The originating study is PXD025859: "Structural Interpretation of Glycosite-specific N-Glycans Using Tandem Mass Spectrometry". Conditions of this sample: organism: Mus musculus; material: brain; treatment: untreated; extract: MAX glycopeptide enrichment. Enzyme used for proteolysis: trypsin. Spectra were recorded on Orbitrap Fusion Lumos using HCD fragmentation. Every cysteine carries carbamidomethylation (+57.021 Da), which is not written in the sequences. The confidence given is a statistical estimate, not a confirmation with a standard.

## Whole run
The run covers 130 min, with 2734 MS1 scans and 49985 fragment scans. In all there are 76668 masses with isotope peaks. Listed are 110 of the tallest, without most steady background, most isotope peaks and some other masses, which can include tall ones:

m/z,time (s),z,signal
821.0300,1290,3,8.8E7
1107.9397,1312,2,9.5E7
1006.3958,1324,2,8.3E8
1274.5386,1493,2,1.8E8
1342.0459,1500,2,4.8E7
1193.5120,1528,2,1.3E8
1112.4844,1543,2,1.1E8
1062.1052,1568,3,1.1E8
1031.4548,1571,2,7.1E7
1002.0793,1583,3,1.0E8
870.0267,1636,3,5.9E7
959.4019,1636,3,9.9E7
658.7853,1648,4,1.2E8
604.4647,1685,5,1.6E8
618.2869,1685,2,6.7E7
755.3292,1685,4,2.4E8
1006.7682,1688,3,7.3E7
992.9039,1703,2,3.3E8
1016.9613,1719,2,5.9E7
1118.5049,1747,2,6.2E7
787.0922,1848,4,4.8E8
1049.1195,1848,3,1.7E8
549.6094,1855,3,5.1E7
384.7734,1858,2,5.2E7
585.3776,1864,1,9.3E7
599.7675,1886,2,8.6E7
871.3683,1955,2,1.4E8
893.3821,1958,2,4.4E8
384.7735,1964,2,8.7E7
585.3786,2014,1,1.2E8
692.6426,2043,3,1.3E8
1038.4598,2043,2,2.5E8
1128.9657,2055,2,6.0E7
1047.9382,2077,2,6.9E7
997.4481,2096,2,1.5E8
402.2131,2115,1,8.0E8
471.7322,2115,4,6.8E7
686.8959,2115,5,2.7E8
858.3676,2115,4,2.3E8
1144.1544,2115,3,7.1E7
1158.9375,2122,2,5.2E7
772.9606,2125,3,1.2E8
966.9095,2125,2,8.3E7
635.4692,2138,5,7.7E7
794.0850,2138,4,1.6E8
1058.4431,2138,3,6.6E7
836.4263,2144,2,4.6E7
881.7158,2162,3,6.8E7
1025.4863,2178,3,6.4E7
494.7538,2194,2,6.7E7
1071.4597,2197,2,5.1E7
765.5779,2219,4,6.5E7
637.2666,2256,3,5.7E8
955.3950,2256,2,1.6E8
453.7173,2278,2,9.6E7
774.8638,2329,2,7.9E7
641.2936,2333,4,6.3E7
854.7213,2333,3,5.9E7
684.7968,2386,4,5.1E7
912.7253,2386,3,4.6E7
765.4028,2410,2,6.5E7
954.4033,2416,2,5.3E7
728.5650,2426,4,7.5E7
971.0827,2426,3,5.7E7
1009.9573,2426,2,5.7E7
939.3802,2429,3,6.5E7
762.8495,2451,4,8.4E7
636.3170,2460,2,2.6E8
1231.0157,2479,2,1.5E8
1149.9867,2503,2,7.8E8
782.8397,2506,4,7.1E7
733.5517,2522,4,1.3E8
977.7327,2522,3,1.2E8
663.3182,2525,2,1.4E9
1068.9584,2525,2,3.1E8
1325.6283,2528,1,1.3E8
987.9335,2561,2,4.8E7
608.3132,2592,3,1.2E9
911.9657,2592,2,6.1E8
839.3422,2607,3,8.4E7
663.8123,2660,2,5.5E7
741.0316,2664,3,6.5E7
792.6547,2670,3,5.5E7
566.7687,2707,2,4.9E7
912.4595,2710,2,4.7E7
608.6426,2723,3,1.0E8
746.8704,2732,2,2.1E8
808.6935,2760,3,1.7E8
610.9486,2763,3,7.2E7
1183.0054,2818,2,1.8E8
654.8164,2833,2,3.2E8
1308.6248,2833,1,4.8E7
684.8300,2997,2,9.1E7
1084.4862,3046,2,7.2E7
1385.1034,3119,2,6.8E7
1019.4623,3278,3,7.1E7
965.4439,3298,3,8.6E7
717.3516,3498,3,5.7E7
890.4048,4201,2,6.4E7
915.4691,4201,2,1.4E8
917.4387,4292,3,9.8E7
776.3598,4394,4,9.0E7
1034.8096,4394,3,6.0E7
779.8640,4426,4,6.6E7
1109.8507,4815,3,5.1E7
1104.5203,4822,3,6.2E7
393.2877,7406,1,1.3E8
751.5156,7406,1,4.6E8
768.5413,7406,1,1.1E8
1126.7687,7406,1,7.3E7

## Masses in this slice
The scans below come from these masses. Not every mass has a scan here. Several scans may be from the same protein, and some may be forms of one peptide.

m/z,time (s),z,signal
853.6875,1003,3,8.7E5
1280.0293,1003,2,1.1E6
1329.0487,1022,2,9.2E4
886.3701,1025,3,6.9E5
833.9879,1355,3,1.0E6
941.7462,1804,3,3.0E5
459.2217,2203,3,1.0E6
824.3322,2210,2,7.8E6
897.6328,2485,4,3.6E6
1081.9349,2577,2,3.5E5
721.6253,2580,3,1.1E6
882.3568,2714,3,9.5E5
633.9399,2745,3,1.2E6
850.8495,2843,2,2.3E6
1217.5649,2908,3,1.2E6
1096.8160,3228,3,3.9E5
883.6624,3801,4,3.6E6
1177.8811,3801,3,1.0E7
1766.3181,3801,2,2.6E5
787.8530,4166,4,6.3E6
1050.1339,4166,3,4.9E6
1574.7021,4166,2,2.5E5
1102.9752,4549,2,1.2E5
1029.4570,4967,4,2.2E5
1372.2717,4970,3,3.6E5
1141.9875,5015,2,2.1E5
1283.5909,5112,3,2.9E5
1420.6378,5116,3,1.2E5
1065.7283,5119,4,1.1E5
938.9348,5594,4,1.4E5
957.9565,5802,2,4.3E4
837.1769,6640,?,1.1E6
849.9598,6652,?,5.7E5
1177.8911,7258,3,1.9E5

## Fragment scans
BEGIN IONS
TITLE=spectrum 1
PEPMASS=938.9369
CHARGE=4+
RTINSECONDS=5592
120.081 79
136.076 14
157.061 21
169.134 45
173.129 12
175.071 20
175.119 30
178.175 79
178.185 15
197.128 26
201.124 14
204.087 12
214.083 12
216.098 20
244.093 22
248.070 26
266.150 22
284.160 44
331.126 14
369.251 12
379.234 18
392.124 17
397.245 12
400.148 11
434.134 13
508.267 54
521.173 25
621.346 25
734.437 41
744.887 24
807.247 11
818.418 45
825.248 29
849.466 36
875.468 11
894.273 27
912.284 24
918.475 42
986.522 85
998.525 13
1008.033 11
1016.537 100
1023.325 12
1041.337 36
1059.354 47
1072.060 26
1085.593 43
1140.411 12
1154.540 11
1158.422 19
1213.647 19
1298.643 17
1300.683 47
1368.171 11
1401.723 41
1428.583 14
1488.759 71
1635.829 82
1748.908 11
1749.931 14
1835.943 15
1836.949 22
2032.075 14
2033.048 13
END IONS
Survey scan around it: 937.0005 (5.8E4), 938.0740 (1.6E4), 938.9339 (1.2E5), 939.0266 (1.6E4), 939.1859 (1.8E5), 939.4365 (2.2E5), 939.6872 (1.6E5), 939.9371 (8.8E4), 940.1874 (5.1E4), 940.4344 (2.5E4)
Identified fragments:
175.119 y1
508.267 y3
621.346 y4
734.437 y5
849.466 y6
986.522 y7
1085.593 y8
1213.647 y9
1300.683 y10
1401.723 y11
1488.759 y12
744.887 y12++
1635.829 y13
818.418 y13++
1748.908 y14
1835.943 y15
918.475 y15++
2032.075 y17
1016.537 y17++
248.070 b2
392.124 b4
825.248 b8
912.284 b9
1059.354 b10
1158.422 b11
1008.033 y17-NH3++
1072.060 y18-NH3++
807.247 b8-H2O
894.273 b9-H2O
1041.337 b10-H2O
1140.411 b11-H2O
157.061 int. SS-H2O
169.134 int. PV-CO
173.129 int. SI-CO
175.071 int. SS
197.128 int. PV
201.124 int. SI
216.098 int. SQ
266.150 int. PVS-H2O
284.160 int. PVS
397.245 int. PVSI
434.134 int. SCAD
120.081 imm(F)
1836.949 y15 isotope
Candidate: SCGSSCADSFVSSSSSQPVSIFSTSQVHDLIFWR (95%) / SCGSSCADSFVSSSSSQPVSLFSTSQVHDLIFWR (5%)
Protein: a variant or close relative of Reticulon-3 (Rtn3, Q9ES97)

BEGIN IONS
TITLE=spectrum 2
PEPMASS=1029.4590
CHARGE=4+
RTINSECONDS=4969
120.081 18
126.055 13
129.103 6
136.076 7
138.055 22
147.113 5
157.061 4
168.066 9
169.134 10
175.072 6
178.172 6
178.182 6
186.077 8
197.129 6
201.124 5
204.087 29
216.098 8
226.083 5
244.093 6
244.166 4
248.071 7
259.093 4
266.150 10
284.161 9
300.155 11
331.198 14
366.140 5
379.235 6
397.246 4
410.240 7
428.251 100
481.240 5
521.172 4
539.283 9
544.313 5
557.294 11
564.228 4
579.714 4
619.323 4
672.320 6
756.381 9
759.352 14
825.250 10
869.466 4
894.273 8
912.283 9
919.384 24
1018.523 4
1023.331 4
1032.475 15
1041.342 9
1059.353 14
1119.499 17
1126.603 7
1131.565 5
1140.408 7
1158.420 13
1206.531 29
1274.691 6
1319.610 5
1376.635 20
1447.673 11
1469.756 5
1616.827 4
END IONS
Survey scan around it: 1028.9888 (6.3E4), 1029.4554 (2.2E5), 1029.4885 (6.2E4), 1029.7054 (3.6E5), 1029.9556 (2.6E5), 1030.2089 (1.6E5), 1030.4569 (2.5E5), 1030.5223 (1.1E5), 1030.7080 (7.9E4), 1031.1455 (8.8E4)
Identified fragments:
147.113 y1
331.198 y3
428.251 y4
557.294 y5
672.320 y6
759.352 y7
919.384 y8
1032.475 y9
1119.499 y10
1206.531 y11
1319.610 y12
1376.635 y13
1447.673 y14
248.071 b2
825.250 b8
912.283 b9
1059.353 b10
1158.420 b11
129.103 y1-H2O
410.240 y4-H2O
539.283 y5-H2O
894.273 b9-H2O
1041.342 b10-H2O
1140.408 b11-H2O
157.061 int. SS-H2O
169.134 int. PV-CO
175.072 int. SS
197.129 int. PV
201.124 int. SI
216.098 int. SQ
266.150 int. PVS-H2O
284.161 int. PVS
397.246 int. PVSI
544.313 int. PVSIF
120.081 imm(F)
Candidate: SCGSSCADSFVSSSSSQPVSIFSTSQAGLSSLCSDEPPSK (90%)
Protein: Reticulon-3 (Rtn3, Q9ES97)

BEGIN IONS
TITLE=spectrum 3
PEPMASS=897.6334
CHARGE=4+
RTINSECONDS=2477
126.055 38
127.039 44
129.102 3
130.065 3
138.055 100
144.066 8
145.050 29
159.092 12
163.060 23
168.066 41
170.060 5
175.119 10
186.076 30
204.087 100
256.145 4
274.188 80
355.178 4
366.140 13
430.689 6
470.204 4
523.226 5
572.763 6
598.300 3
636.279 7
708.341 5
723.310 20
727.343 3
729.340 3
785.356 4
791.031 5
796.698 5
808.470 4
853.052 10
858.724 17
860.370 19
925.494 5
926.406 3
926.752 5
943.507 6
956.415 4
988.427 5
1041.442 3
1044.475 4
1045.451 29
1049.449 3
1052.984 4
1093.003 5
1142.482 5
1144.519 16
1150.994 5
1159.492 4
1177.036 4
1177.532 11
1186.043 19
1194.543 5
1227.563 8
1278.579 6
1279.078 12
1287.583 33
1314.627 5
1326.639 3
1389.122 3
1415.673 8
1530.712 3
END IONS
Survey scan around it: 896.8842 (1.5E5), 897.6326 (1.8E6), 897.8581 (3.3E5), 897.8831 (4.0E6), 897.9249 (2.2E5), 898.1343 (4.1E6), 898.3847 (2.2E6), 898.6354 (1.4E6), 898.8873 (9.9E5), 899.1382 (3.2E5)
Identified fragments:
175.119 y1
274.188 y2
636.279 y5
723.310 y6
860.370 y7
430.689 y7++
988.427 y8
1045.451 y9
523.226 y9++
1144.519 y10
572.763 y10++
1314.627 y12
1415.673 y13
708.341 y13++
1530.712 y14
1044.475 y19++
1093.003 y20++
355.178 b3
470.204 b4
598.300 b5
727.343 b6
956.415 b8
1227.563 b11
1326.639 b12
1049.449 b19++
256.145 a2
138.055 HexNAc fragment oxonium
144.066 HexNAc fragment oxonium
168.066 HexNAc-2H2O oxonium
186.076 HexNAc-H2O oxonium
204.087 HexNAc oxonium
366.140 HexHexNAc oxonium
791.031 Y0+++
858.724 Y1+++
1186.043 Y0++
1287.583 Y1++
1389.122 Y2++
159.092 imm(W)
Candidate: WPADKEN[Glycan:HexNAc2Hex5]DTGIVGQHSSCDVR (90%)
Protein: Ectonucleoside triphosphate diphosphohydrolase 2 (Entpd2, O55026)

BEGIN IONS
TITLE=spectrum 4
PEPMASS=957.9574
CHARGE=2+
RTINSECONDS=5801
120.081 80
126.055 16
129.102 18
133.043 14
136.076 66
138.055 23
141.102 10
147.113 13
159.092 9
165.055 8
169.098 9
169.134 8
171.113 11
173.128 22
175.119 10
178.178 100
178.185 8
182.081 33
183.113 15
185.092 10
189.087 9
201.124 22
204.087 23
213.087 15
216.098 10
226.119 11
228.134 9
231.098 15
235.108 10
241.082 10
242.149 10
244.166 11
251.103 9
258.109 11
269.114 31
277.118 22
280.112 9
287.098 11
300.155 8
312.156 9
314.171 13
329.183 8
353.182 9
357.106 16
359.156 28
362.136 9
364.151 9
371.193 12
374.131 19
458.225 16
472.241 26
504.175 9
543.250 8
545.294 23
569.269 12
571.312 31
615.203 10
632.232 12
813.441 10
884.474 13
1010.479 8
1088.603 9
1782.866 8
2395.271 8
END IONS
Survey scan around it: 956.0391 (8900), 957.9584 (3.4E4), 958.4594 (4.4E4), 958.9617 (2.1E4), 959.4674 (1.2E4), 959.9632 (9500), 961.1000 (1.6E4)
Identified fragments:
182.081 y1
269.114 y2
201.124 b2
458.225 b4
571.312 b5
813.441 b7
884.474 b8
251.103 y2-H2O
183.113 b2-H2O
312.156 b3-H2O
173.128 a2
287.098 int. NGD
314.171 int. IEA
353.182 int. EQL-H2O
359.156 int. TEQ
364.151 int. FES
371.193 int. EQL
374.131 int. SNGD
472.241 int. TEQL
120.081 imm(F)
136.076 imm(Y)
Candidate: VTEQLIEAISNGDFESY (90%)
Protein: Calcium/calmodulin-dependent protein kinase type II subunit alpha (Camk2a, P11798)

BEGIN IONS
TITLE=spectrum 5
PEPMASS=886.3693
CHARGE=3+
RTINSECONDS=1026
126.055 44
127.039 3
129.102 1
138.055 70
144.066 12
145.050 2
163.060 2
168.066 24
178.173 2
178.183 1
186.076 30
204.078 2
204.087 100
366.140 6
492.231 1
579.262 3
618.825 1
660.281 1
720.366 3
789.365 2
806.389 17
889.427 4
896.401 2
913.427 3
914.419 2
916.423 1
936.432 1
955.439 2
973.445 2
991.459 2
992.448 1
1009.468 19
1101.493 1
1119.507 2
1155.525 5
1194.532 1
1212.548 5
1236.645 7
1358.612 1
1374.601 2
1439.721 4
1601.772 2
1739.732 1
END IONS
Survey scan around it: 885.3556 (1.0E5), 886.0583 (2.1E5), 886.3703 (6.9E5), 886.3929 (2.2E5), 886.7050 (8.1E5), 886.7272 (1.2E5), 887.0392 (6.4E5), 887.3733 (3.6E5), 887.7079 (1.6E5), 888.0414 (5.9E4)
Identified fragments:
492.231 y4
579.262 y5
660.281 b6
129.102 y1-H2O
138.055 HexNAc fragment oxonium
144.066 HexNAc fragment oxonium
168.066 HexNAc-2H2O oxonium
186.076 HexNAc-H2O oxonium
204.087 HexNAc oxonium
366.140 HexHexNAc oxonium
806.389 Y0
1009.468 Y1
1155.525 Y1+Fuc
1212.548 Y2
1358.612 Y2+Fuc
1374.601 Y3
Candidate: N[Glycan:HexNAc6Hex3Fuc1]ISSEEK (90%)
Protein: Neural cell adhesion molecule 1 (Ncam1, P13595)

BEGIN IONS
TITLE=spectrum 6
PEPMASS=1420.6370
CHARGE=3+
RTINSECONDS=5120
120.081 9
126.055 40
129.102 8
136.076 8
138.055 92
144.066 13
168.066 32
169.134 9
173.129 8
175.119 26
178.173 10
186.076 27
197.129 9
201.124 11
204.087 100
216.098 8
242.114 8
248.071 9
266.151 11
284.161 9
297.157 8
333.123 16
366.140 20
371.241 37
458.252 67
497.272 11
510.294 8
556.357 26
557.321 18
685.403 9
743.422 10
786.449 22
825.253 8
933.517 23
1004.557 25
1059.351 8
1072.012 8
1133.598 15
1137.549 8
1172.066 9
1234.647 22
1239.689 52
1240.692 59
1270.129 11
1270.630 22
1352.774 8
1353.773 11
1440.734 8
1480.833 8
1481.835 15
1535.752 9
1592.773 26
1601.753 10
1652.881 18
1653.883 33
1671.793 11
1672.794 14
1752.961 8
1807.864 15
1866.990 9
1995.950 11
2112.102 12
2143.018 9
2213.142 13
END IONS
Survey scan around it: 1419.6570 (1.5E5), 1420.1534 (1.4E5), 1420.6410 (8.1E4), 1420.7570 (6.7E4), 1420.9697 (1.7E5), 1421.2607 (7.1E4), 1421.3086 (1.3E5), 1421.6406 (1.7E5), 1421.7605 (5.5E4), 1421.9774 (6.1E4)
Identified fragments:
175.119 y1
371.241 y3
556.357 y5
685.403 y6
786.449 y7
933.517 y8
1004.557 y9
1133.598 y10
1234.647 y11
1535.752 y13
1592.773 y14
1807.864 y16
1995.950 y18
2143.018 y19
1072.012 y19++
1172.066 y21++
1270.129 y23++
248.071 b2
825.253 b8
1059.351 b10
458.252 y8-H2O++
266.151 int. PVS-H2O
284.161 int. PVS
120.081 imm(F)
1270.630 y23++ isotope
Candidate: SCGSSCADSFVSSSSSQPVSIFSTSQGDWTEAFTEGKPVR (90%)
Protein: a variant or close relative of Reticulon-3 (Rtn3, Q9ES97)

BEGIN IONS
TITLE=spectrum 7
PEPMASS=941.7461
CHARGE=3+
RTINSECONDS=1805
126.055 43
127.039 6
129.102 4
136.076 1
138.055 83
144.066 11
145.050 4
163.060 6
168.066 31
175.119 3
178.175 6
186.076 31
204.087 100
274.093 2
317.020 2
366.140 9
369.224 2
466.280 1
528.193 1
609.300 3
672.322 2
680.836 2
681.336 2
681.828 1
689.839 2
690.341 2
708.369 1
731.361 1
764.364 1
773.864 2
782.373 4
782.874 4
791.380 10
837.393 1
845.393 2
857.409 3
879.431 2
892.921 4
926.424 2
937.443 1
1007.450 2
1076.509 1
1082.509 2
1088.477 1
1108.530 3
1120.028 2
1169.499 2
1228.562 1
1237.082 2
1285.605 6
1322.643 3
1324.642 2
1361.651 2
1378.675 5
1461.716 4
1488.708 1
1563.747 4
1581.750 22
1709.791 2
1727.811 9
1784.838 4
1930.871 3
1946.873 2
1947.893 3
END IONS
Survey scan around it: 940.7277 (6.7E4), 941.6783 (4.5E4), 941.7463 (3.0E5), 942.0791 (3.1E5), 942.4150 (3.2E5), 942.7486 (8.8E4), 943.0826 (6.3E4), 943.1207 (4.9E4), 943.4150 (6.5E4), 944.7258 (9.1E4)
Identified fragments:
175.119 y1
609.300 y5
708.369 y6
879.431 y8
857.409 b8
138.055 HexNAc fragment oxonium
144.066 HexNAc fragment oxonium
168.066 HexNAc-2H2O oxonium
186.076 HexNAc-H2O oxonium
204.087 HexNAc oxonium
366.140 HexHexNAc oxonium
528.193 Hex2HexNAc oxonium
689.839 Y0++
791.380 Y1++
892.921 Y2++
1378.675 Y0
1581.750 Y1
1727.811 Y1+Fuc
1784.838 Y2
1946.873 Y3
690.341 Y0++ isotope
Candidate: EQNKGN[Glycan:HexNAc4Hex3Fuc1]VSAFER (90%)
Protein: Teneurin-1 (Tenm1, Q9WTS4)

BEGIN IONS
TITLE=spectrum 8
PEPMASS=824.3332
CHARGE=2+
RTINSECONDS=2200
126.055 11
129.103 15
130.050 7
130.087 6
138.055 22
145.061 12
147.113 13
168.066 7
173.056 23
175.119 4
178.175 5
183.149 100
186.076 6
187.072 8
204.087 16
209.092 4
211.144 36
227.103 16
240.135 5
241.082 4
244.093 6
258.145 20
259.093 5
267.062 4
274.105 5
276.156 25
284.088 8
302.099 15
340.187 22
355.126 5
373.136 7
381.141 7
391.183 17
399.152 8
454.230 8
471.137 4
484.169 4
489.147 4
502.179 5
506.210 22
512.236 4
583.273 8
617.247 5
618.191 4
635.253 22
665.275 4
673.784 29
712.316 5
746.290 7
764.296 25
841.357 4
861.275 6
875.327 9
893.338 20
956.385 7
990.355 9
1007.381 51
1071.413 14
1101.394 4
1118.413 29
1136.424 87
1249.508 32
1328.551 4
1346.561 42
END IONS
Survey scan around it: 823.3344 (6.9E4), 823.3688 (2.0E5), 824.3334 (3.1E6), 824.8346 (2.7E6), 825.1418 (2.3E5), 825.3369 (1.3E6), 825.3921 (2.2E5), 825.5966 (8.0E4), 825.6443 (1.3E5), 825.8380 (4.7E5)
Identified fragments:
147.113 y1
276.156 y2
391.183 y3
506.210 y4
635.253 y5
764.296 y6
893.338 y7
1007.381 y8
1136.424 y9
1249.508 y10
1346.561 y11
673.784 y11++
173.056 b2
302.099 b3
399.152 b4
512.236 b5
129.103 y1-H2O
130.087 y1-NH3
258.145 y2-H2O
617.247 y5-H2O
746.290 y6-H2O
875.327 y7-H2O
990.355 y8-NH3
1118.413 y9-H2O
1328.551 y11-H2O
665.275 y11-NH3++
284.088 b3-H2O
381.141 b4-H2O
145.061 a2
274.105 a3
183.149 int. PI-CO
187.072 int. GE
209.092 int. EP-H2O
211.144 int. PI
227.103 int. EP
241.082 int. EE-H2O
244.093 int. EN
259.093 int. EE
340.187 int. EPI
355.126 int. ENE-H2O
373.136 int. ENE
454.230 int. PIEN
489.147 int. EEDD
502.179 int. ENEE
583.273 int. PIENE
712.316 int. PIENEE
Candidate: DGEPIENEEEDDEK (99%)
Protein: Neural cell adhesion molecule 1 (Ncam1, P13595)

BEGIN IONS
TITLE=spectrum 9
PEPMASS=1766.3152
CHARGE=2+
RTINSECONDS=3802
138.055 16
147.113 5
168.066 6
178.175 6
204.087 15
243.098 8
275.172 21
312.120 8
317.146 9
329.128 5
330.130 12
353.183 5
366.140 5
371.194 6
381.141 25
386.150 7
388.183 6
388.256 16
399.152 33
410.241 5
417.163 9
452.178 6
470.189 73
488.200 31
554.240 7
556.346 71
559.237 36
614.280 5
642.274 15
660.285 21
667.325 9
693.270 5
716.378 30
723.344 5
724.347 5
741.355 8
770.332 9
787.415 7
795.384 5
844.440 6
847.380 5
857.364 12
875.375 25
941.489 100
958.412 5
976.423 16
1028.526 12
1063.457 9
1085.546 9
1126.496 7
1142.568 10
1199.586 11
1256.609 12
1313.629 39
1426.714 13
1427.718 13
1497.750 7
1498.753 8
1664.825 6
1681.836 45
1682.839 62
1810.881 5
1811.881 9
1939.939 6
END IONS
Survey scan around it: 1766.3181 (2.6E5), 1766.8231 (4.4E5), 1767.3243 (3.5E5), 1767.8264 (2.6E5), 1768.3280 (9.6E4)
Identified fragments:
147.113 y1
275.172 y3
388.256 y4
556.346 y6
716.378 y7
787.415 y8
844.440 y9
941.489 y10
1028.526 y11
1085.546 y12
1142.568 y13
1199.586 y14
1256.609 y15
1313.629 y16
1426.714 y17
1497.750 y18
1681.836 y20
1810.881 y21
243.098 b2
330.130 b3
417.163 b4
488.200 b5
559.237 b6
660.285 b7
875.375 b9
312.120 b3-H2O
399.152 b4-H2O
470.189 b5-H2O
642.274 b7-H2O
770.332 b8-H2O
857.364 b9-H2O
847.380 a9
317.146 int. TQS
329.128 int. ACP
371.194 int. SPSV
386.150 int. PGAC
388.183 int. ATQS
410.241 int. PALGA
554.240 int. PGACPA
1427.718 y17 isotope
1498.753 y18 isotope
1682.839 y20 isotope
1811.881 y21 isotope
Candidate: [Acetyl]-AESSAATQSPSVSSSSSGAEPSALGGGGGSPGACPALGAK (99%)
Protein: Reticulon-3 (Rtn3, Q9ES97)

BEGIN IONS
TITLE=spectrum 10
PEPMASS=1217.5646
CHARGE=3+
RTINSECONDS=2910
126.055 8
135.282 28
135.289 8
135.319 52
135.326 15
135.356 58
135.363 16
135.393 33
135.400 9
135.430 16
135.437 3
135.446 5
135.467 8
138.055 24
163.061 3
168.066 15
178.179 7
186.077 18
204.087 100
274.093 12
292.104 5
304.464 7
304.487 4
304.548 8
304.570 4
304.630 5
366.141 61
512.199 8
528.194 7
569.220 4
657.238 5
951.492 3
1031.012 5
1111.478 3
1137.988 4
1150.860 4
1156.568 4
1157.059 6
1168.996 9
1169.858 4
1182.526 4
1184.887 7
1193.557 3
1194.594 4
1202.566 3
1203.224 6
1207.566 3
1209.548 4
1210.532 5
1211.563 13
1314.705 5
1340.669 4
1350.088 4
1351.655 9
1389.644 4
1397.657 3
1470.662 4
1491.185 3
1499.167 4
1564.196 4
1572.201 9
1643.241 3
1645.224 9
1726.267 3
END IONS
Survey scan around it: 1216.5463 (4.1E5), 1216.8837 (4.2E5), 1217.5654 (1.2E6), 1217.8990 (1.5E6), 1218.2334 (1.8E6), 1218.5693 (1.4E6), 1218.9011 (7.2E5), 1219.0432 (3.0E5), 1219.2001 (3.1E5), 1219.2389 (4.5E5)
Identified fragments:
1314.705 y14
1031.012 y22++
1111.478 b20++
1168.996 b21++
1211.563 precursor-H2O+++
Candidate: GVQCEEEEEEKKDSGVASTEDSSSSHITAAAIAAK (30%) / GVQCEEEEEEKKDSGVASTEDSSSSHITAAALAAK (30%)
Protein: Gephyrin (Gphn, Q8BUV3), if the peptide is right

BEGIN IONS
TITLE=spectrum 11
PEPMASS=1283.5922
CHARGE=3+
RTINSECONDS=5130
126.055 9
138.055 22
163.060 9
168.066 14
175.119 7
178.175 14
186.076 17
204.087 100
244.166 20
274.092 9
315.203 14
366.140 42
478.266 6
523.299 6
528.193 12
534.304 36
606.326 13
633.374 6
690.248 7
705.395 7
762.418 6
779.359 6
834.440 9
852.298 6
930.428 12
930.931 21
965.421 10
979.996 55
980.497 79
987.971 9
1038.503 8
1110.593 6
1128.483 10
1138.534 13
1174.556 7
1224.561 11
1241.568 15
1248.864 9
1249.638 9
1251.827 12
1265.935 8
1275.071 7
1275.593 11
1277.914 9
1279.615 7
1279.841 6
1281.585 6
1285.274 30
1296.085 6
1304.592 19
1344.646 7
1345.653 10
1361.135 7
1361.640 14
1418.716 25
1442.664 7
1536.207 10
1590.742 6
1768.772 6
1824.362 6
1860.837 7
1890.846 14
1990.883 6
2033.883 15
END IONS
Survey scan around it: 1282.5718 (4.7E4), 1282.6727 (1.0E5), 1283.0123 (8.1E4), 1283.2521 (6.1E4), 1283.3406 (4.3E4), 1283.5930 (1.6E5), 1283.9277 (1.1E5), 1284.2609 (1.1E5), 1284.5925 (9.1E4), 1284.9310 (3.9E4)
Identified fragments:
244.166 y2
315.203 y3
478.266 y4
606.326 y5
705.395 y6
834.440 y7
1110.593 y9
1344.646 y11
1860.837 y16
930.931 y16++
1138.534 y20++
1224.561 y22++
1304.592 y23++
1361.135 y24++
1442.664 y25++
779.359 b7
965.421 b9
1128.483 b10
1241.568 b11
1296.085 y23-NH3++
1277.914 precursor-NH3+++
1345.653 y11 isotope
1361.640 y24++ isotope
Candidate: SIQYTDAGEYICTASNTIGQ[Deamidated]DSQSM[Oxidation]YLEVQYAPK (35%) / SIQYTDAGEYICTASNTIGQDSQ[Deamidated]SM[Oxidation]YLEVQYAPK (35%) / SIQYTDAGEYICTASN[Deamidated]TIGQDSQSM[Oxidation]YLEVQYAPK (10%)
Protein: a variant or close relative of Neural cell adhesion molecule 1 (Ncam1, P13595), if the peptide is right

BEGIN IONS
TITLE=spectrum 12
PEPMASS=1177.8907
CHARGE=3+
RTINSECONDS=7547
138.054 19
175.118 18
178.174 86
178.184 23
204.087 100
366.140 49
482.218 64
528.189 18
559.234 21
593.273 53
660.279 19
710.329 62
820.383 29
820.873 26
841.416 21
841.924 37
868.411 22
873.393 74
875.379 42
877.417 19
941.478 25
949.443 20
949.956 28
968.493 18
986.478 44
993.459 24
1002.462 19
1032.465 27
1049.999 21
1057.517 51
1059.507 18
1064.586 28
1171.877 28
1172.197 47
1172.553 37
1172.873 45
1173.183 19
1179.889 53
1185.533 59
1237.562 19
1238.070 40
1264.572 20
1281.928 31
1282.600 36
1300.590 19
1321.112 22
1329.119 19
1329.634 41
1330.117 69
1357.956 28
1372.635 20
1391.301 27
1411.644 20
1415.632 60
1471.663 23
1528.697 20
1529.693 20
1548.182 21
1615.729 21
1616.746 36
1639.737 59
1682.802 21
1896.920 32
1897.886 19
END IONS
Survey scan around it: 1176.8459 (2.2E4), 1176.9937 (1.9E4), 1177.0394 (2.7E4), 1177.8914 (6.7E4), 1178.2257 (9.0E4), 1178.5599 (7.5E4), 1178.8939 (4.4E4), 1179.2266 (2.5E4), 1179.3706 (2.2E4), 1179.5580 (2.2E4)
Same neutral mass as scan 9, at another charge, but 62 min later. Recurring here: scan 9's b6, b7 and y10.
Identified fragments:
941.478 y10
841.416 y20++
1329.119 y31++
1372.635 y32++
559.234 b6
660.279 b7
1171.877 precursor-H2O+++
1172.197 precursor-NH3+++
841.924 y20++ isotope
Candidate: [Acetyl]-AESSAATQSPSVSSSSSGAEPSALGGGGGSPGACPALGAK (60%)
Protein: Reticulon-3 (Rtn3, Q9ES97), if the peptide is right

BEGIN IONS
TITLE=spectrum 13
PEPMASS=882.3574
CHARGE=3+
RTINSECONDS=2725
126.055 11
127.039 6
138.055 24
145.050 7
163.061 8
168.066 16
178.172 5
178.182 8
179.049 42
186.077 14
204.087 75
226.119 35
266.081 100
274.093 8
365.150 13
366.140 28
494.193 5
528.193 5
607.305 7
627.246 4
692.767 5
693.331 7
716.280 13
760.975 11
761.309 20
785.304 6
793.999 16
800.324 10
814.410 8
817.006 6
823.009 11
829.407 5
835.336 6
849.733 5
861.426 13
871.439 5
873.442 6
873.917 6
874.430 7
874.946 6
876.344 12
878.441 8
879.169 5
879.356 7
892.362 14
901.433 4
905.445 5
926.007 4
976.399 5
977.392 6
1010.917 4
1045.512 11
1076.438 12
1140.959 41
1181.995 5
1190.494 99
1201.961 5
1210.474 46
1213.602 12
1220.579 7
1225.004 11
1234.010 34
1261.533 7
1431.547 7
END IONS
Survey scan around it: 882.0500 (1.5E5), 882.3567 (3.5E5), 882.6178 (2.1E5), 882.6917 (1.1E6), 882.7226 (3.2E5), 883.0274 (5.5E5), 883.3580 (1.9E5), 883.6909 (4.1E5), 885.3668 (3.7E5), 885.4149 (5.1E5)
Identified fragments:
179.049 y1
266.081 y2
365.150 y3
494.193 y4
977.392 y8
1261.533 y11
1210.474 y22++
226.119 b2
627.246 b12++
692.767 b13++
785.304 b15++
1010.917 b19++
1140.959 b21++
1190.494 b22++
1234.010 b23++
1201.961 y22-NH3++
761.309 b7-NH3
1225.004 b23-H2O++
Candidate: PQPCAHSDSSEGMGQVNHTMEVSC (90%)
Protein: Protein NDRG4 (Ndrg4, Q8BTG7)

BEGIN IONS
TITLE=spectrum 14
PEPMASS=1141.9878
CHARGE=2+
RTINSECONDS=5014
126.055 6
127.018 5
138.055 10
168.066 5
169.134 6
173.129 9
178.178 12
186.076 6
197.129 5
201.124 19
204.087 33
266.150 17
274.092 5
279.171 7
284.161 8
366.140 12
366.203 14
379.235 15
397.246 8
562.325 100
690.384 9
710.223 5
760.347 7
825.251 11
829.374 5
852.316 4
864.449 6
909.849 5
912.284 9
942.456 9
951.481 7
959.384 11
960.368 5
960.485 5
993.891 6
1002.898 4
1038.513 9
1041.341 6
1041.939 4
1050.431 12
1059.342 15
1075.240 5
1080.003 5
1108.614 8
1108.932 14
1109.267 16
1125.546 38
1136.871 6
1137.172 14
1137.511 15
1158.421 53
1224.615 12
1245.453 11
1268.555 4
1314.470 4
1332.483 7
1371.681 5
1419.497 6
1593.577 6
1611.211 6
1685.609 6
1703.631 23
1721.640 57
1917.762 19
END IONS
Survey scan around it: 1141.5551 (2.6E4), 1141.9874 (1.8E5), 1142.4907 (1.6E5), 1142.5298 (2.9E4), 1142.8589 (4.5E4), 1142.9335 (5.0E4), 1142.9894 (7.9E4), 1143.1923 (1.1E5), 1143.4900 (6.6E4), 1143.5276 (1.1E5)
Identified fragments:
279.171 y2
366.203 y3
562.325 y5
690.384 y6
864.449 y8
951.481 y9
1038.513 y10
1125.546 y11
1224.615 y12
1371.681 y13
710.223 b7
825.251 b8
912.284 b9
1158.421 b11
1245.453 b12
1332.483 b13
1593.577 b16
1721.640 b17
1917.762 b19
1041.341 b10-H2O
1314.470 b13-H2O
1703.631 b17-H2O
169.134 int. PV-CO
173.129 int. SL-CO
197.129 int. PV
201.124 int. SL
266.150 int. PVS-H2O
284.161 int. PVS
397.246 int. PVSL
Candidate: SCGSSCADSFVSSSSSQPVSLF (50%) / SCGSSCADSFVSSSSSQPVSIF (50%)
Protein: Reticulon-3 (Rtn3, Q9ES97)

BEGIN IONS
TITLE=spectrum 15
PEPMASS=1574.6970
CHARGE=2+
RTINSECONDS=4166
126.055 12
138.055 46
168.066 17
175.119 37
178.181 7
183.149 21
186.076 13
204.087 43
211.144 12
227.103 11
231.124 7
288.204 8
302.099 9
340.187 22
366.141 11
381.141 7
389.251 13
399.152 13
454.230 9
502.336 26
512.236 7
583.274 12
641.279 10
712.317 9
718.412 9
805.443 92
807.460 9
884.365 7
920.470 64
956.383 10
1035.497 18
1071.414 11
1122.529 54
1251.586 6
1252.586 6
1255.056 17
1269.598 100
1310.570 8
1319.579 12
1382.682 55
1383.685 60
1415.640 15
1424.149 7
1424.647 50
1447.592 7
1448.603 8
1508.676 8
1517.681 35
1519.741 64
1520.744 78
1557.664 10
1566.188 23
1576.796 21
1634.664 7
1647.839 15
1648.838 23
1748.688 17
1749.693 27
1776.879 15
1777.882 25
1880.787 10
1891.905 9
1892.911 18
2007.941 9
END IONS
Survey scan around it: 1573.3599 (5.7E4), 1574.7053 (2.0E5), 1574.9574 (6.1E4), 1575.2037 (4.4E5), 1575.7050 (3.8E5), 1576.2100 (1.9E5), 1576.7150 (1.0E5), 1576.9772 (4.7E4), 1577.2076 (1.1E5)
Compared with scan 8, this peptide measures about 1500.73 Da heavier. Shared peaks include scan 8's b3, b4 and b5. Moved by the same mass, divided by the ion's charge: scan 8's y1 to 1647.839 (y14 here), y2 to 1776.879 (y15 here), y3 to 1891.905 (y16 here), y11++ to 1424.149 (y24++ here).
Identified fragments:
175.119 y1
288.204 y2
389.251 y3
502.336 y4
718.412 y6
805.443 y7
920.470 y8
1035.497 y9
1122.529 y10
1269.598 y11
1382.682 y12
1519.741 y13
1647.839 y14
1776.879 y15
1891.905 y16
1424.149 y24++
302.099 b3
399.152 b4
512.236 b5
641.279 b6
884.365 b8
1251.586 y11-H2O
1310.570 y22-NH3++
1415.640 y24-NH3++
1508.676 y26-NH3++
381.141 b4-H2O
1748.688 b15-H2O
1566.188 precursor-NH3++
183.149 int. PI-CO
211.144 int. PI
227.103 int. EP
340.187 int. EPI
454.230 int. PIEN
583.274 int. PIENE
712.317 int. PIENEE
1252.586 y11-H2O isotope
1383.685 y12 isotope
1520.744 y13 isotope
1648.838 y14 isotope
1749.693 b15-H2O isotope
1777.882 y15 isotope
1892.911 y16 isotope
Candidate: DGEPIENEEEDDEKHIFSDDSSELTIR (99%)
Protein: Neural cell adhesion molecule 1 (Ncam1, P13595)

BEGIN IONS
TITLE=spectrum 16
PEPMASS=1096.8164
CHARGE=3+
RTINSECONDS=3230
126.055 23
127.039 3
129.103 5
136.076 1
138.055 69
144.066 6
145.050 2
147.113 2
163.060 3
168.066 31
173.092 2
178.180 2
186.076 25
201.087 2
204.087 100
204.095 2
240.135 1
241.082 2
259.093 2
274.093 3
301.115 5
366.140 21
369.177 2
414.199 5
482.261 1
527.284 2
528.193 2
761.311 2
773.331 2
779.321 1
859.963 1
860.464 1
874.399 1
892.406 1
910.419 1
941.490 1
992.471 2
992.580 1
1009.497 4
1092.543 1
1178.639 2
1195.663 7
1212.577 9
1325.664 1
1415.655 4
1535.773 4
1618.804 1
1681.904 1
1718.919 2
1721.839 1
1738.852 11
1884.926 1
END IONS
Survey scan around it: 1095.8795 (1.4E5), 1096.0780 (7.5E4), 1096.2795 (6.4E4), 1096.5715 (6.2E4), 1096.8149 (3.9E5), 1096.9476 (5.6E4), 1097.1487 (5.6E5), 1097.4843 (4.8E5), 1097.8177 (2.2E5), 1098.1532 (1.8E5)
Identified fragments:
147.113 y1
1009.497 y9
301.115 b3
414.199 b4
527.284 b5
129.103 y1-H2O
992.471 y9-NH3
138.055 HexNAc fragment oxonium
144.066 HexNAc fragment oxonium
168.066 HexNAc-2H2O oxonium
186.076 HexNAc-H2O oxonium
204.087 HexNAc oxonium
366.140 HexHexNAc oxonium
528.193 Hex2HexNAc oxonium
1535.773 Y0
1738.852 Y1
1884.926 Y1+Fuc
136.076 imm(Y)
Candidate: DGQLLPSSNYSNIK, glycosylated (about 1753 Da of glycan, composition uncertain) (90%)
Protein: Neural cell adhesion molecule 1 (Ncam1, P13595)

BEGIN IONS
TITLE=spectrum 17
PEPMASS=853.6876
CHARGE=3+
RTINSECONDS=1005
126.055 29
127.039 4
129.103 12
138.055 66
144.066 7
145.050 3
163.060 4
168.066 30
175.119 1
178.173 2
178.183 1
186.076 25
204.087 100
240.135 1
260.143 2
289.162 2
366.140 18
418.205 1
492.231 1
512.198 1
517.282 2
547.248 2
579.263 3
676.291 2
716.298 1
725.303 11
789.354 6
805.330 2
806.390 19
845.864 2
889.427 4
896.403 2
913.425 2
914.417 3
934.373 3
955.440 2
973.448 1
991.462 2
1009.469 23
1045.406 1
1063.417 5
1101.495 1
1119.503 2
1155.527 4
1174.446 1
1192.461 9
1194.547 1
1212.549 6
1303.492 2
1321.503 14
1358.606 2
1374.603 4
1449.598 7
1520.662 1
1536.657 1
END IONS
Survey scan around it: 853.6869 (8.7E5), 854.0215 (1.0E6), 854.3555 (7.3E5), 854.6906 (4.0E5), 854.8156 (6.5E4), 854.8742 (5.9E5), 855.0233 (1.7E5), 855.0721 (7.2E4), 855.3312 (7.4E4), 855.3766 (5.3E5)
Identified fragments:
492.231 y4
579.263 y5
129.103 y1-H2O
138.055 HexNAc fragment oxonium
144.066 HexNAc fragment oxonium
168.066 HexNAc-2H2O oxonium
186.076 HexNAc-H2O oxonium
204.087 HexNAc oxonium
366.140 HexHexNAc oxonium
512.198 HexHexNAcFuc oxonium
806.390 Y0
1009.469 Y1
1155.527 Y1+Fuc
1212.549 Y2
1358.606 Y2+Fuc
1374.603 Y3
1536.657 Y4
Candidate: NISSEEK, glycosylated (about 1753 Da of glycan, composition uncertain) (90%)
Protein: Neural cell adhesion molecule 1 (Ncam1, P13595)

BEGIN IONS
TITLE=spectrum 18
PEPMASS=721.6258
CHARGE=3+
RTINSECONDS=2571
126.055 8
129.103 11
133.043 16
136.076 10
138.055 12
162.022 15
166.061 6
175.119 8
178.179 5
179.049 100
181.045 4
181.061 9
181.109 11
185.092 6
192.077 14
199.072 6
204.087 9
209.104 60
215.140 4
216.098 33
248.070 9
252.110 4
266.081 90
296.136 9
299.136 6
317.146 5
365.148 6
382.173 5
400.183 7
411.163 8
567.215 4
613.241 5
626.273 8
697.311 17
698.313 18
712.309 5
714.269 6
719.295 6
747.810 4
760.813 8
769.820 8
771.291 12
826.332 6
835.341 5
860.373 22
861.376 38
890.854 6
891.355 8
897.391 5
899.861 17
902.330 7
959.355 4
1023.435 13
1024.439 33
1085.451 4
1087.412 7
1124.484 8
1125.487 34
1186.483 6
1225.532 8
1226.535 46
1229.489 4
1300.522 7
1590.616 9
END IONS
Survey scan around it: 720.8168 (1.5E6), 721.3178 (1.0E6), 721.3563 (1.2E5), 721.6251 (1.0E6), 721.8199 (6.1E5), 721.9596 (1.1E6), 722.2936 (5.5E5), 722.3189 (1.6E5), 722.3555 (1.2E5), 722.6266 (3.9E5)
Against scan 13, this peptide measures about 482.19 Da lighter. Recurring here: scan 13's y1, y2 and y3. Moved by the same mass, divided by the ion's charge: scan 13's b19++ to 769.820 (b15++ here), b21++ to 899.861 (b17++ here).
Identified fragments:
179.049 y1
266.081 y2
365.148 y3
209.104 b2
296.136 b3
411.163 b4
714.269 b7
771.291 b8
902.330 b9
959.355 b10
1087.412 b11
1186.483 b12
1300.522 b13
719.295 b14++
769.820 b15++
835.341 b16++
899.861 b17++
248.070 y2-H2O
567.215 b6-H2O
760.813 b15-H2O++
826.332 b16-H2O++
890.854 b17-H2O++
891.355 b17-NH3++
181.109 a2
252.110 int. NH
133.043 imm(C(cam))
Candidate: AHSDSSEGMGQVNHTMEVSC (99%)
Protein: Protein NDRG4 (Ndrg4, Q8BTG7)

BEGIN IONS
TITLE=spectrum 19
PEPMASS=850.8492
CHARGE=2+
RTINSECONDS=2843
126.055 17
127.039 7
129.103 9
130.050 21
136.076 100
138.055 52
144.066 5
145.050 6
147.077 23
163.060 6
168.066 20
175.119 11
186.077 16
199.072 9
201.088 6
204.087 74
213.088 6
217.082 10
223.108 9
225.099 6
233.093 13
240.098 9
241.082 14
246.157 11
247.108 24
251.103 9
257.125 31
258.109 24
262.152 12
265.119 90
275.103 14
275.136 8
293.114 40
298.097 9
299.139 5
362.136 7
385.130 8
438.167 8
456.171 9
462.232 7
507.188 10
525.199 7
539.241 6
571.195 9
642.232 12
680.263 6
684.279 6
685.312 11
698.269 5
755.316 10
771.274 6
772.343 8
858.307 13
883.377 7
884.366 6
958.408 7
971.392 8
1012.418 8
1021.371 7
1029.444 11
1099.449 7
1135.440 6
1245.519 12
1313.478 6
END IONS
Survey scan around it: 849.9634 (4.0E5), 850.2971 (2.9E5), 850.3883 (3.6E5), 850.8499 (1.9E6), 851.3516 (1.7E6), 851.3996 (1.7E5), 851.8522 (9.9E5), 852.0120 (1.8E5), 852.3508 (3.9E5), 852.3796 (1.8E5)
Identified fragments:
147.077 y1
275.136 y2
685.312 y5
772.343 y6
958.408 y8
1029.444 y9
1245.519 y11
293.114 b2
1313.478 b11
130.050 y1-NH3
257.125 y2-H2O
258.109 y2-NH3
755.316 y6-NH3
1012.418 y9-NH3
275.103 b2-H2O
438.167 b3-H2O
525.199 b4-H2O
1135.440 b10-H2O
265.119 a2
199.072 int. SE-H2O
201.088 int. EA
217.082 int. SE
223.108 int. YS-CO
225.099 int. SH
233.093 int. YS-H2O
251.103 int. YS
298.097 int. HC
385.130 int. SHC
456.171 int. ASHC
539.241 int. HCIQ
136.076 imm(Y)
Candidate: EYYSEADASHCIQQ (99%)
Protein: Calcium/calmodulin-dependent protein kinase type II subunit alpha (Camk2a, P11798) (or a close relative)

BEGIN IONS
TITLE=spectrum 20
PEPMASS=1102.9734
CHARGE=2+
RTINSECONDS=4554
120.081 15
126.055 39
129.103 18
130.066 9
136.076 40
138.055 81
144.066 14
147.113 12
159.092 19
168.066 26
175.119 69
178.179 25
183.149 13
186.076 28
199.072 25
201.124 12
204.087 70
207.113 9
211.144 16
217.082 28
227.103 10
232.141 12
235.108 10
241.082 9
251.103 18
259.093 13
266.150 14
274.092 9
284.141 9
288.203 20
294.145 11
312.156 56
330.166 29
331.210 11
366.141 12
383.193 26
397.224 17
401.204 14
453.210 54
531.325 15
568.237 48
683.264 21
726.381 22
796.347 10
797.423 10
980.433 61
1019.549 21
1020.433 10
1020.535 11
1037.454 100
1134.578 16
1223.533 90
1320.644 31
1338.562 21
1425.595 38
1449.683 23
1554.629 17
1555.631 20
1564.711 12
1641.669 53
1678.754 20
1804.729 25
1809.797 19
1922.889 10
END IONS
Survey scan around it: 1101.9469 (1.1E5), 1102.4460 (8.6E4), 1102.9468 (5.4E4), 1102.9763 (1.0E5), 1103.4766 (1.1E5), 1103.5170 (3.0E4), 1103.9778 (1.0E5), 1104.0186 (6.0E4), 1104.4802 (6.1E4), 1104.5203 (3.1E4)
Identified fragments:
175.119 y1
453.210 y3
568.237 y4
683.264 y5
796.347 y6
980.433 y8
1037.454 y9
1223.533 y10
1338.562 y11
1425.595 y12
1554.629 y13
1641.669 y14
1804.729 y15
217.082 b2
330.166 b3
401.204 b4
1020.433 y9-NH3
199.072 b2-H2O
312.156 b3-H2O
383.193 b4-H2O
201.124 int. SL
207.113 int. AY-CO
235.108 int. AY
251.103 int. YS
136.076 imm(Y)
159.092 imm(W)
1555.631 y13 isotope
Candidate: ESLAYSESDWGPSLDDYDR (99%)
Protein: Serine/threonine-protein kinase PAK 5 (Pak5, Q8C015)

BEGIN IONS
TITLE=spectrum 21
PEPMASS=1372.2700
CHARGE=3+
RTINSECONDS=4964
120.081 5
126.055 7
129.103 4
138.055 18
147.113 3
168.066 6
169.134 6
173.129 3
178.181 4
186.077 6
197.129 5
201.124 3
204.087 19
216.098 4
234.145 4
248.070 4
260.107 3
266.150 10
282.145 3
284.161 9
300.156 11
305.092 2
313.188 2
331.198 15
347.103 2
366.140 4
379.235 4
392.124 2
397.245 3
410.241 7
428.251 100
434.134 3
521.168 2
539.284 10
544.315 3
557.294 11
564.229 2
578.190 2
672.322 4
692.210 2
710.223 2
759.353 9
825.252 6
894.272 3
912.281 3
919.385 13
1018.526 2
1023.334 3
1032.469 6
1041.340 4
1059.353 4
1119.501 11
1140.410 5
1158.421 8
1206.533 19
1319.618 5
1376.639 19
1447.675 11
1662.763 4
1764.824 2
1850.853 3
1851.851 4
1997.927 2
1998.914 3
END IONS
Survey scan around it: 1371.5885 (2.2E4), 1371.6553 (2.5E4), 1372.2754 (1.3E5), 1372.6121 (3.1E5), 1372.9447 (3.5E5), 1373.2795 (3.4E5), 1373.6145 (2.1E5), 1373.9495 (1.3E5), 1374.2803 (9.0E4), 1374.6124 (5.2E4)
Same neutral mass as scan 2, at another charge and at about the same time. The peaks in common include that scan's y7, y8, y9, y10, y11, y12, y13 and y14.
Identified fragments:
147.113 y1
234.145 y2
331.198 y3
428.251 y4
557.294 y5
672.322 y6
759.353 y7
919.385 y8
1032.469 y9
1119.501 y10
1206.533 y11
1319.618 y12
1376.639 y13
1447.675 y14
1662.763 y16
1850.853 y18
1997.927 y19
248.070 b2
305.092 b3
392.124 b4
710.223 b7
825.252 b8
912.281 b9
1059.353 b10
1158.421 b11
129.103 y1-H2O
313.188 y3-H2O
410.241 y4-H2O
539.284 y5-H2O
692.210 b7-H2O
894.272 b9-H2O
1041.340 b10-H2O
1140.410 b11-H2O
169.134 int. PV-CO
173.129 int. SI-CO
197.129 int. PV
201.124 int. SI
216.098 int. SQ
266.150 int. PVS-H2O
282.145 int. PPS
284.161 int. PVS
347.103 int. CAD
397.245 int. PVSI
434.134 int. SCAD
544.315 int. PVSIF
120.081 imm(F)
1851.851 y18 isotope
1998.914 y19 isotope
Candidate: SCGSSCADSFVSSSSSQPVSIFSTSQAGLSSLCSDEPPSK (99%)
Protein: Reticulon-3 (Rtn3, Q9ES97)

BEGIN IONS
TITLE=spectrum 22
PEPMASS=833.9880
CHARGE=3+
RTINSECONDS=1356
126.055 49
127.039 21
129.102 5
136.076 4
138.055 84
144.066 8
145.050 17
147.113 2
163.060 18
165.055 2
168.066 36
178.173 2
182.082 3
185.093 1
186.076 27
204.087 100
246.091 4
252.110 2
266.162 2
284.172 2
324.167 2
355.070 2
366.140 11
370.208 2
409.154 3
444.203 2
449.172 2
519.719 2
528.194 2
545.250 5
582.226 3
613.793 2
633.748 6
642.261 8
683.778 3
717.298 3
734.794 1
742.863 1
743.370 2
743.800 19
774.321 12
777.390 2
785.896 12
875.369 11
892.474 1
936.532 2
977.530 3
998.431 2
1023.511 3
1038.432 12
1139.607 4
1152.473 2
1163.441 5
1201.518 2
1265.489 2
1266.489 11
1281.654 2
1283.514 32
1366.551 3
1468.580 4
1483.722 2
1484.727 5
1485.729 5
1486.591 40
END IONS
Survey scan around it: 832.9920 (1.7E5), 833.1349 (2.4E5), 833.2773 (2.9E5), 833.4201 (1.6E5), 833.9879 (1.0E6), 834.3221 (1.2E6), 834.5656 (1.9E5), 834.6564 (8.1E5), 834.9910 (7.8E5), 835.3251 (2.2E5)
Identified fragments:
147.113 y1
284.172 y2
444.203 y3
545.250 y4
717.298 y6
774.321 y7
875.369 y8
1038.432 y9
519.719 y9++
1152.473 y10
246.091 b2
409.154 b3
129.102 y1-H2O
266.162 y2-H2O
642.261 y5-H2O
138.055 HexNAc fragment oxonium
144.066 HexNAc fragment oxonium
168.066 HexNAc-2H2O oxonium
186.076 HexNAc-H2O oxonium
204.087 HexNAc oxonium
366.140 HexHexNAc oxonium
528.194 Hex2HexNAc oxonium
743.800 Y1++
1283.514 Y0
1486.591 Y1
136.076 imm(Y)
Candidate: MN[Glycan:HexNAc2Hex5]YTGGDTCHK (90%)
Protein: Cation-independent mannose-6-phosphate receptor (Igf2r, Q07113)

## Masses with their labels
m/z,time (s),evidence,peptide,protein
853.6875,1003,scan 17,"NISSEEK, glycosylated (about 1753 Da of glycan, composition uncertain)",Ncam1
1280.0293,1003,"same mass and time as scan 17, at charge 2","NISSEEK, glycosylated (about 1753 Da of glycan, composition uncertain)",Ncam1
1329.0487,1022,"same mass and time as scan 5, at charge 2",N[Glycan:HexNAc6Hex3Fuc1]ISSEEK,Ncam1
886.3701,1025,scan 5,N[Glycan:HexNAc6Hex3Fuc1]ISSEEK,Ncam1
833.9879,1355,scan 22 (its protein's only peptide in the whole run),MN[Glycan:HexNAc2Hex5]YTGGDTCHK,Igf2r (rests on one peptide)
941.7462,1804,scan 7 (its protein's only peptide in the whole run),EQNKGN[Glycan:HexNAc4Hex3Fuc1]VSAFER,Tenm1 (rests on one peptide)
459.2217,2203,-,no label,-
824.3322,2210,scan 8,DGEPIENEEEDDEK,Ncam1
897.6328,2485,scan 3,WPADKEN[Glycan:HexNAc2Hex5]DTGIVGQHSSCDVR,Entpd2
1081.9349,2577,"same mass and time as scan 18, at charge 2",AHSDSSEGMGQVNHTMEVSC,Ndrg4
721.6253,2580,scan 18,AHSDSSEGMGQVNHTMEVSC,Ndrg4
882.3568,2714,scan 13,PQPCAHSDSSEGMGQVNHTMEVSC,Ndrg4
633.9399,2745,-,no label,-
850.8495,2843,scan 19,EYYSEADASHCIQQ,Camk2a (or a close relative)
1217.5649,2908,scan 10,GVQCEEEEEEKKDSGVASTEDSSSSHITAAAIAAK (only a guess),"Gphn, if the peptide is right"
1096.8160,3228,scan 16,DGQLLPSSNYSNIK carrying about 1753 Da of N-glycan of unsettled composition,Ncam1
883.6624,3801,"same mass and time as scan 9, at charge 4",[Acetyl]-AESSAATQSPSVSSSSSGAEPSALGGGGGSPGACPALGAK,Rtn3
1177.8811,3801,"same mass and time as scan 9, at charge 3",[Acetyl]-AESSAATQSPSVSSSSSGAEPSALGGGGGSPGACPALGAK,Rtn3
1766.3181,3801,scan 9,[Acetyl]-AESSAATQSPSVSSSSSGAEPSALGGGGGSPGACPALGAK,Rtn3
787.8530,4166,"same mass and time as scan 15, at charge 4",DGEPIENEEEDDEKHIFSDDSSELTIR,Ncam1
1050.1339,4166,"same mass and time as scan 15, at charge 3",DGEPIENEEEDDEKHIFSDDSSELTIR,Ncam1
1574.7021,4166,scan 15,DGEPIENEEEDDEKHIFSDDSSELTIR,Ncam1
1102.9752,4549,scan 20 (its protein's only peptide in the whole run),ESLAYSESDWGPSLDDYDR,Pak5 (rests on one peptide)
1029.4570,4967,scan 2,SCGSSCADSFVSSSSSQPVSIFSTSQAGLSSLCSDEPPSK,Rtn3
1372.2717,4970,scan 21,SCGSSCADSFVSSSSSQPVSIFSTSQAGLSSLCSDEPPSK,Rtn3
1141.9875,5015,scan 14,SCGSSCADSFVSSSSSQPVSLF (I or L uncertain),Rtn3
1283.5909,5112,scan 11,SIQYTDAGEYICTASNTIGQ[Deamidated]DSQSM[Oxidation]YLEVQYAPK (only a guess),"a variant or close relative of Ncam1, if the peptide is right"
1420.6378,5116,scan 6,SCGSSCADSFVSSSSSQPVSIFSTSQGDWTEAFTEGKPVR,a variant or close relative of Rtn3
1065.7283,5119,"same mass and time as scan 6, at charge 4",SCGSSCADSFVSSSSSQPVSIFSTSQGDWTEAFTEGKPVR,a variant or close relative of Rtn3
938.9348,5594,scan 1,SCGSSCADSFVSSSSSQPVSIFSTSQVHDLIFWR,a variant or close relative of Rtn3
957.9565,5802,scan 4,VTEQLIEAISNGDFESY,Camk2a
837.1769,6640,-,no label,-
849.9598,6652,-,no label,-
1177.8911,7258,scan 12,[Acetyl]-AESSAATQSPSVSSSSSGAEPSALGGGGGSPGACPALGAK (uncertain),"Rtn3, if the peptide is right"

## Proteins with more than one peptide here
- Scans 1, 2, 6, 9, 14 and 21: 5 peptides of Reticulon-3 (Rtn3, Q9ES97) or of its close relatives. Scan 12 may belong here too.
- Scans 4 and 19: 2 peptides of Calcium/calmodulin-dependent protein kinase type II subunit alpha (Camk2a, P11798). These scans cover residues 105-118 and 353-369 of its 478 residues. 1 of the peptides could also come from a close relative.
- Scans 5, 8, 15, 16 and 17: 4 peptides of Neural cell adhesion molecule 1 (Ncam1, P13595). These scans cover residues 250-276, 348-354 and 442-455 of its 1115 residues. Scan 11 may belong here too.
- Scans 13 and 18: 2 peptides of Protein NDRG4 (Ndrg4, Q8BTG7). These scans cover residues 329-352 of its 352 residues.